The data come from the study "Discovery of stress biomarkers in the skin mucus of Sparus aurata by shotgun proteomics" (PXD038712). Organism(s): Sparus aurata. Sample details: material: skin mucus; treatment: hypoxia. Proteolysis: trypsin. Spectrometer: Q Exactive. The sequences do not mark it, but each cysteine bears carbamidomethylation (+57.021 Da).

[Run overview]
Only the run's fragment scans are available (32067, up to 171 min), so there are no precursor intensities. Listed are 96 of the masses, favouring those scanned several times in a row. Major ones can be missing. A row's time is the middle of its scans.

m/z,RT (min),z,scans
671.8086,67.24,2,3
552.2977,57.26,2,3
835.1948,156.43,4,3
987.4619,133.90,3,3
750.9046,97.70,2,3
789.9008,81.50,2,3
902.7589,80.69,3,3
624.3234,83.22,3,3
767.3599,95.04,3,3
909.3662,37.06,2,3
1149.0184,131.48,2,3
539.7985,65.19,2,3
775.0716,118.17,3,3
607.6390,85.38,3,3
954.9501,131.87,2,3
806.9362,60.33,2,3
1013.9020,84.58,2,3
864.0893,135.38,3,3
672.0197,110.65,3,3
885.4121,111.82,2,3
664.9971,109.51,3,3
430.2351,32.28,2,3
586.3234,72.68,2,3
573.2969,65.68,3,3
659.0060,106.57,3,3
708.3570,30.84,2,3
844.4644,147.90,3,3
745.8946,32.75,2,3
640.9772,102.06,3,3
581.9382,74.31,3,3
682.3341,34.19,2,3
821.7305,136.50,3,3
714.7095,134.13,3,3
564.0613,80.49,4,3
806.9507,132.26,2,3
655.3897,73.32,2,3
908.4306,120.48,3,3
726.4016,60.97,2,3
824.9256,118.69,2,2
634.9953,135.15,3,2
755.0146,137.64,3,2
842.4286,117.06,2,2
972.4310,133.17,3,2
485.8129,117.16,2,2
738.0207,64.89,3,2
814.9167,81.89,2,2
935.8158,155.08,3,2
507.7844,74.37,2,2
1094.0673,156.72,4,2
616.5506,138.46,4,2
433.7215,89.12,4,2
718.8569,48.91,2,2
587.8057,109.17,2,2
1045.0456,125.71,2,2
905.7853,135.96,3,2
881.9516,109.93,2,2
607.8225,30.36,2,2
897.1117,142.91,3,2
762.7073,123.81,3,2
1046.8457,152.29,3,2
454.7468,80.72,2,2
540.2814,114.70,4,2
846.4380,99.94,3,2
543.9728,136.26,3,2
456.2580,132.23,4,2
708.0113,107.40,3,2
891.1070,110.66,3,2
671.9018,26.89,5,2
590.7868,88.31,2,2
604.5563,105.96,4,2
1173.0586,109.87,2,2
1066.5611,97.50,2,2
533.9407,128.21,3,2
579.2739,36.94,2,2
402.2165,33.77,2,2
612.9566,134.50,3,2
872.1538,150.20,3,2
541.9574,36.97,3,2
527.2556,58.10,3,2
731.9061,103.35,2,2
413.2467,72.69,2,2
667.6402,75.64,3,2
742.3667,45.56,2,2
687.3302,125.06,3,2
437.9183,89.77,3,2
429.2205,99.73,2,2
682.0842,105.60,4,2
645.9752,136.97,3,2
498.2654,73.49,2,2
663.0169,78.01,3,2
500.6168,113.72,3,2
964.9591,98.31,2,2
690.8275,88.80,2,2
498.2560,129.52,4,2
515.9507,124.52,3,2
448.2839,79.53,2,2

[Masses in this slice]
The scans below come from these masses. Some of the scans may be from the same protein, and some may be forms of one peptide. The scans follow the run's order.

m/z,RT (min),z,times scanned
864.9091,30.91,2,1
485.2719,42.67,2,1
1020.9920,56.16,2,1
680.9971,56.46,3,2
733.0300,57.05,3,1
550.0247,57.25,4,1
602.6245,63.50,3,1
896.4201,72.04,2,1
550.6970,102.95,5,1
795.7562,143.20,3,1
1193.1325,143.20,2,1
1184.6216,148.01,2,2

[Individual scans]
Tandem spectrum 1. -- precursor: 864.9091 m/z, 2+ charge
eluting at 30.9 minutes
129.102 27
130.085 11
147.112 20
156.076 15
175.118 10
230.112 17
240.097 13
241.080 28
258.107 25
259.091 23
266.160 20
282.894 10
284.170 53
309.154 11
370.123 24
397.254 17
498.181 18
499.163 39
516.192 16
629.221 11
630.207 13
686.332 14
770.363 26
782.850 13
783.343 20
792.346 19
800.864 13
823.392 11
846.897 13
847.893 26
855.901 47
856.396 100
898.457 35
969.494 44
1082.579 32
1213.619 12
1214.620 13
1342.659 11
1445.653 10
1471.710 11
ID: QEEEMLAKDEELHK (0.99)
From: Myosin-9 (MYH9, A0A671YF98)
Assigned peaks: {"y1-18": 129.102, "y1-17": 130.085, "y1": 147.112, "a2": 230.112, "b2-18": 240.097, "b2-17": 241.080, "b2": 258.107, "EE internal": 259.091, "y2-18": 266.160, "y2": 284.170, "b3-17": 370.123, "y3": 397.254, "b4-18": 498.181, "b4-17": 499.163, "b4": 516.192, "b5-18": 629.221, "b5-17": 630.207, "y6": 770.363, "b13-18(2+)": 782.850, "b13-17(2+)": 783.343, "prec-18(2+)": 855.901, "prec-17(2+)": 856.396, "y7": 898.457, "y8": 969.494, "y9": 1082.579, "y10": 1213.619, "y10 13C": 1214.620, "y11": 1342.659, "y12": 1471.710}

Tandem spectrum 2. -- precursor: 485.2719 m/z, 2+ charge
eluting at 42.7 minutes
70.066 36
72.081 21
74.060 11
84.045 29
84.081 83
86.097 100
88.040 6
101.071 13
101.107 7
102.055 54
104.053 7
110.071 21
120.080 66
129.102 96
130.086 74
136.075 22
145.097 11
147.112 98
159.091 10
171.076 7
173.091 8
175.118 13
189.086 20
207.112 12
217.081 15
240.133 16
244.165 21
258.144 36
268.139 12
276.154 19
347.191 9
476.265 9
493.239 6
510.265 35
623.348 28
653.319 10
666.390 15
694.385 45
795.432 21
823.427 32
ID: (pyro)-QRLELAEK (0.99)
From: Myosin-9 (MYH9, A0A671YF98)
Assigned peaks: {"a1": 84.045, "immonium K-17": 84.081, "immonium L/I": 86.097, "immonium Q": 101.071, "immonium K": 101.107, "immonium E": 102.055, "y1-18": 129.102, "y1-17": 130.086, "y1": 147.112, "y2-18": 258.144, "b2": 268.139, "y2": 276.154, "y3": 347.191, "prec-18(2+)": 476.265, "b4-17": 493.239, "b4": 510.265, "b5": 623.348, "a6": 666.390, "b6": 694.385, "a7": 795.432, "b7": 823.427}

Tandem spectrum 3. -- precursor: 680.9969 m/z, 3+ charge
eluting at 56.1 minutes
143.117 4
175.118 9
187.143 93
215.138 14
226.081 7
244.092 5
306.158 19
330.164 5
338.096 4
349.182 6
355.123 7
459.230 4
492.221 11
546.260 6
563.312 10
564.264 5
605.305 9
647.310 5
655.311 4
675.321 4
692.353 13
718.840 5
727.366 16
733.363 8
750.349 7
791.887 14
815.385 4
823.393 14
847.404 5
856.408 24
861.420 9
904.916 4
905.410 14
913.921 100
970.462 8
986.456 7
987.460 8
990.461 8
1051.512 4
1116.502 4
ID: TLDEEARVHEQQLGEMR (0.99)
From: Myosin-9 (MYH9, A0A671YF98)
Assigned peaks: {"y1": 175.118, "a2": 187.143, "b2": 215.138, "y2": 306.158, "b3": 330.164, "y4": 492.221, "y9(2+)": 564.264, "y5": 605.305, "y16(3+)": 647.310, "prec-17(3+)": 675.321, "b12(2+)": 718.840, "y12(2+)": 727.366, "y6": 733.363, "y13(2+)": 791.887, "b7": 815.385, "y14-18(2+)": 847.404, "y14(2+)": 856.408, "y7": 861.420, "y15-18(2+)": 904.916, "y15-17(2+)": 905.410, "y15(2+)": 913.921, "y16(2+)": 970.462, "y8": 990.461, "b9": 1051.512}

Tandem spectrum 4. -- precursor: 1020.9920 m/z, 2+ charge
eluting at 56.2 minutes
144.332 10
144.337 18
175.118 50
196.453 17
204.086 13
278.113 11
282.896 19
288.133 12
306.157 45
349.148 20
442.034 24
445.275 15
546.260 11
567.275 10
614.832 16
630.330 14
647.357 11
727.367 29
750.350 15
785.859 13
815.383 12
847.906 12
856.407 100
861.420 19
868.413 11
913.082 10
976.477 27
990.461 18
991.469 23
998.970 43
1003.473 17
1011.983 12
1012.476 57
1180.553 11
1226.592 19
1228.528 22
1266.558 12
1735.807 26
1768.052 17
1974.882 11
The same neutral mass as scan 3, in a different charge state and at about the same time. The peaks in common include scan 3's b7, y1, y2, y7, y8, y12(2+) and y14(2+).
ID: TLDEEARVHEQQLGEMR (0.90)
From: Myosin-9 (MYH9, A0A671YF98)
Assigned peaks: {"y1": 175.118, "y2": 306.157, "y12(2+)": 727.367, "b7": 815.383, "y14(2+)": 856.407, "y7": 861.420, "b15(2+)": 868.413, "y8": 990.461, "prec-18(2+)": 1011.983, "prec-17(2+)": 1012.476, "b10": 1180.553, "y10": 1226.592, "b15": 1735.807}

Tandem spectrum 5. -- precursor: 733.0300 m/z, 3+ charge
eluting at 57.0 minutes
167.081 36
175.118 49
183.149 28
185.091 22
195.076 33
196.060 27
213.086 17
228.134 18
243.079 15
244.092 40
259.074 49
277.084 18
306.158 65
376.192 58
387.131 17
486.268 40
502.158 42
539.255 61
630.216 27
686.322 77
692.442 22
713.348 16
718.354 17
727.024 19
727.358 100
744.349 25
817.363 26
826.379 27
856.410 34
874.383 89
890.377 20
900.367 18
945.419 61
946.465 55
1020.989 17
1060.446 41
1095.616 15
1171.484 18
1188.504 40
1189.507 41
Relative to scan 4, this peptide measures about 156.10 Da heavier. Recurring here: that scan's y1, y2 and y14(2+). Shifted by that mass, divided by the ion's charge: scan 4's b15(2+) to 946.465 (b16(2+) here).
ID: RTLDEEARVHEQQLGEMR (0.90)
From: Myosin-9 (MYH9, A0A671YF98)
Assigned peaks: {"y1": 175.118, "y2": 306.158, "b4": 486.268, "prec-18(3+)": 727.024, "b6": 744.349, "y14(2+)": 856.410, "b16(2+)": 946.465, "y17(2+)": 1020.989}

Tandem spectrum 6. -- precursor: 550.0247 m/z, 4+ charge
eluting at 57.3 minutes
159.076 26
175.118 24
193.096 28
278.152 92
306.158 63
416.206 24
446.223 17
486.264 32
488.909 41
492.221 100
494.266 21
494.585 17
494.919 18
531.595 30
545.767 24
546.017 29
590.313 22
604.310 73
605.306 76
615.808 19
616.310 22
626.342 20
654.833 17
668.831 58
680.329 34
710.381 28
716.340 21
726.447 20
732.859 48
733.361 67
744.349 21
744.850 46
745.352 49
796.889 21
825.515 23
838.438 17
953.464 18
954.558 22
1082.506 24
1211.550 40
Same neutral mass as scan 5, at another charge and at about the same time. Shared peaks include scan 5's b4, b6, y1 and y2.
ID: RTLDEEARVHEQQLGEMR (0.99)
From: Myosin-9 (MYH9, A0A671YF98)
Assigned peaks: {"y1": 175.118, "y2": 306.158, "b11(3+)": 446.223, "b4": 486.264, "b12(3+)": 488.909, "y4": 492.221, "b13(3+)": 531.595, "prec-17(4+)": 545.767, "prec-17(4+) 13C": 546.017, "b10(2+)": 604.310, "y5": 605.306, "b11(2+)": 668.831, "y6-17": 716.340, "b12(2+)": 732.859, "y6": 733.361, "b6": 744.349, "b13(2+)": 796.889}

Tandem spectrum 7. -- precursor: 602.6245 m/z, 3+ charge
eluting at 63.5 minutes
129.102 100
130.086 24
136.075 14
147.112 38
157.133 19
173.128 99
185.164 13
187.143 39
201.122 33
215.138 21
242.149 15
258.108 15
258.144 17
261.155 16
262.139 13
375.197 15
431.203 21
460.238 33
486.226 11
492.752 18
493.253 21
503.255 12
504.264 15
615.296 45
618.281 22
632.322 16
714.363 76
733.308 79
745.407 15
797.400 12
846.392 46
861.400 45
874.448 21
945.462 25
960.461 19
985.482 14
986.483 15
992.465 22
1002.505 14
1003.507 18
ID: KIEEDVM(ox)VLDDQNNK (0.99)
From: Myosin-9 (MYH9, A0A671YF98)
Assigned peaks: {"y1-18": 129.102, "y1-17": 130.086, "y1": 147.112, "y2": 261.155, "y3": 375.197, "b7(2+)": 431.203, "y4-17": 486.226, "y4": 503.255, "b5": 615.296, "y5": 618.281, "b6": 714.363, "y6": 733.308, "b7-64": 797.400, "y7": 846.392, "b7": 861.400, "y8": 945.462, "b8": 960.461}
Apparently also in the isolation window: SLQEIQELDK (2+, m/z 601.82): b2 201.122, y2 262.139, y4 504.264, y5 632.322, y6 745.407, y7 874.448, y8 1002.505

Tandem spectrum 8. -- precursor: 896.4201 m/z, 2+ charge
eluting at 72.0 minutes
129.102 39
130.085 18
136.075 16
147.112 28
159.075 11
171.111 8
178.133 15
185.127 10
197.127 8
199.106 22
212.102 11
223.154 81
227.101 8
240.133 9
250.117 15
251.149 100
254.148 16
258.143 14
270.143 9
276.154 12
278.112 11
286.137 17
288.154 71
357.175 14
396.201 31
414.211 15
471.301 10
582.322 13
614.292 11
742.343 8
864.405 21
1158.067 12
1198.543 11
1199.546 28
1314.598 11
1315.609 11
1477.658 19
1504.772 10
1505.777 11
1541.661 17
ID: HLYAEQQLQEM(ox)EEK (0.90)
From: Myosin-9 (MYH9, A0A671YF98)
Assigned peaks: {"y1-18": 129.102, "y1-17": 130.085, "immonium Y": 136.075, "y1": 147.112, "a2": 223.154, "b2": 251.149, "y2-18": 258.143, "y2": 276.154, "b3-18": 396.201, "b3": 414.211, "b5": 614.292, "b6": 742.343, "prec-64(2+)": 864.405, "y12": 1541.661}

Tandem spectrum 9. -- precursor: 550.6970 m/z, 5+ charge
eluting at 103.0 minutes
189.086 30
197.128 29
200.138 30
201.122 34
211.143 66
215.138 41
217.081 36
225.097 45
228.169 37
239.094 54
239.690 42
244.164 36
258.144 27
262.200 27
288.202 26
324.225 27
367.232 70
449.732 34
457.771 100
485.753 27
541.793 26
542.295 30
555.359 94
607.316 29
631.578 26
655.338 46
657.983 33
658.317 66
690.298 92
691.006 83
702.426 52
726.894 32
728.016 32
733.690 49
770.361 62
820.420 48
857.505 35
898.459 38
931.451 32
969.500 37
Relative to scan 1, this peptide measures about 1020.64 Da heavier. Shared peaks include scan 1's y6, y7 and y8.
ID: VKPLLQVSRQEEEMLAKDEELHK (0.90)
From: Myosin-9 (MYH9, A0A671YF98)
Assigned peaks: {"b2-17": 211.143, "b2": 228.169, "PLL internal": 324.225, "y7(2+)": 449.732, "y9(2+)": 541.793, "y9(2+) 13C": 542.295, "y10(2+)": 607.316, "y5": 655.338, "y16(3+)": 657.983, "y16(3+) 13C": 658.317, "y17(3+)": 691.006, "y18(3+)": 733.690, "y6": 770.361, "y7": 898.459, "y8": 969.500}

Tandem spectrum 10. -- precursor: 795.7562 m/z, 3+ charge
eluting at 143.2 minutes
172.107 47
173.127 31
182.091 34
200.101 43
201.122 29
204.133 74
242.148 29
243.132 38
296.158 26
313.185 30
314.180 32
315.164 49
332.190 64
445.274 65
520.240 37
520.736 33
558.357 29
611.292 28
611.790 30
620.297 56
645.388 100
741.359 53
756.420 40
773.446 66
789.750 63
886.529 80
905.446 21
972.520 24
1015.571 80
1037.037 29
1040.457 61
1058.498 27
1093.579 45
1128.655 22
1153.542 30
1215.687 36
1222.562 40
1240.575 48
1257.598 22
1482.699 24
ID: QALESERNELSIELQSLLQGK (0.99)
From: Myosin-9 (MYH9, A0A671YF98)
Assigned peaks: {"a2": 172.107, "LS-28 internal": 173.127, "b2-18": 182.091, "b2": 200.101, "LS internal": 201.122, "y2": 204.133, "LQ internal": 242.148, "LE internal": 243.132, "b3-17": 296.158, "b3": 313.185, "y3-18": 314.180, "y3-17": 315.164, "y3": 332.190, "y4": 445.274, "b9-18(2+)": 520.240, "b9-17(2+)": 520.736, "y5": 558.357, "b11-18(2+)": 620.297, "y6": 645.388, "b13-18(2+)": 741.359, "y7-17": 756.420, "y7": 773.446, "prec-18(3+)": 789.750, "y8": 886.529, "b16-18(2+)": 905.446, "y17(2+)": 972.520, "y9": 1015.571, "y18(2+)": 1037.037, "b9-17": 1040.457, "y19(2+)": 1093.579, "y10": 1128.655, "b10-17": 1153.542, "y11": 1215.687, "b11-17": 1240.575, "b11": 1257.598, "b13-17": 1482.699}

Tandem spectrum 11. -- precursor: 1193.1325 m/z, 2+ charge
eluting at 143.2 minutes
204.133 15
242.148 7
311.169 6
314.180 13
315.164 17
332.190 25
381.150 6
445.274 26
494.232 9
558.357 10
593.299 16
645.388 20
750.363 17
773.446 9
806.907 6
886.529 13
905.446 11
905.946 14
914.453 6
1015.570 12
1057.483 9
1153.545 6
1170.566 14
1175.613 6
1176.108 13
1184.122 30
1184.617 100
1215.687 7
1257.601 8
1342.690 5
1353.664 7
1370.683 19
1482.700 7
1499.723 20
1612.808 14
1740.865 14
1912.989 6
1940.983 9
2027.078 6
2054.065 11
Same neutral mass as scan 10, in a different charge state and at about the same time. Recurring here: that scan's y3, y4, y5, y6, y7, y8, y9 and y11.
ID: QALESERNELSIELQSLLQGK (0.99)
From: Myosin-9 (MYH9, A0A671YF98)
Assigned peaks: {"y2": 204.133, "LQ internal": 242.148, "y3-18": 314.180, "y3-17": 315.164, "y3": 332.190, "y4": 445.274, "y5": 558.357, "y6": 645.388, "b13(2+)": 750.363, "y7": 773.446, "b14(2+)": 806.907, "y8": 886.529, "b16-18(2+)": 905.446, "b16-17(2+)": 905.946, "b16(2+)": 914.453, "y9": 1015.570, "b9": 1057.483, "b10-17": 1153.545, "b10": 1170.566, "prec-18(2+)": 1184.122, "prec-17(2+)": 1184.617, "y11": 1215.687, "b11": 1257.601, "a12": 1342.690, "b12-17": 1353.664, "b12": 1370.683, "b13-17": 1482.700, "b13": 1499.723, "b14": 1612.808, "b15": 1740.865, "a17": 1912.989, "b17": 1940.983, "b18": 2054.065}

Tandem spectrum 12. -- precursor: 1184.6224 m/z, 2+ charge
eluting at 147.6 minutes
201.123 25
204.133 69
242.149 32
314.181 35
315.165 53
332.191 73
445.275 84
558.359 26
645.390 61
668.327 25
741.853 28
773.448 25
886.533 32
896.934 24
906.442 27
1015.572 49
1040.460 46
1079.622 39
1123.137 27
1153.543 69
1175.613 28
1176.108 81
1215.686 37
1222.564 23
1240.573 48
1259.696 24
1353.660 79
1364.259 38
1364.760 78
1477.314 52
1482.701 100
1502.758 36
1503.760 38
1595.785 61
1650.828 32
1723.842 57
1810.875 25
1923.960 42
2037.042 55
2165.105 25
Against scan 10, this peptide measures about 17.02 Da lighter. Recurring here: that scan's y3, y4, y5, y6, y7, y8, y9 and y11. Shifted by that mass: that scan's b11 to 1240.573.
ID: (pyro)-QALESERNELSIELQSLLQGK (0.99)
From: Myosin-9 (MYH9, A0A671YF98)
Assigned peaks: {"LS internal": 201.123, "y2": 204.133, "LQ internal": 242.149, "y3-18": 314.181, "y3-17": 315.165, "y3": 332.191, "y4": 445.275, "y5": 558.359, "y6": 645.390, "b12-18(2+)": 668.327, "b13(2+)": 741.853, "y7": 773.448, "y8": 886.533, "b16-18(2+)": 896.934, "y9": 1015.572, "b9": 1040.460, "b10": 1153.543, "prec-18(2+)": 1175.613, "prec-17(2+)": 1176.108, "y11": 1215.686, "b11-18": 1222.564, "b11": 1240.573, "b12": 1353.660, "b13": 1482.701, "b14": 1595.785, "b15": 1723.842, "b16": 1810.875, "b17": 1923.960, "b18": 2037.042, "b19": 2165.105}

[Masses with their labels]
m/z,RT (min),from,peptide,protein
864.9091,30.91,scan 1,QEEEMLAKDEELHK,MYH9
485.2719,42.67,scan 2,(pyro)-QRLELAEK,MYH9
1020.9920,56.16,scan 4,TLDEEARVHEQQLGEMR,MYH9
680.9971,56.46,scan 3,TLDEEARVHEQQLGEMR,MYH9
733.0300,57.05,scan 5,RTLDEEARVHEQQLGEMR,MYH9
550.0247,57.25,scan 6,RTLDEEARVHEQQLGEMR,MYH9
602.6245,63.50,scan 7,KIEEDVM(ox)VLDDQNNK,MYH9
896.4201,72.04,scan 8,HLYAEQQLQEM(ox)EEK,MYH9
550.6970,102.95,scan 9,VKPLLQVSRQEEEMLAKDEELHK,MYH9
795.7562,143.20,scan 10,QALESERNELSIELQSLLQGK,MYH9
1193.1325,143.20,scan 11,QALESERNELSIELQSLLQGK,MYH9
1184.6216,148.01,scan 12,(pyro)-QALESERNELSIELQSLLQGK,MYH9

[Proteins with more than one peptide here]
- Scans 1, 2, 3, 4, 5, 6, 7, 8, 9, 10, 11 and 12: 8 peptides of Myosin-9 (MYH9, A0A671YF98). These scans cover residues 843-865, 870-883, 984-998, 1178-1195, 1224-1244 and 1271-1278 of its 1961 residues.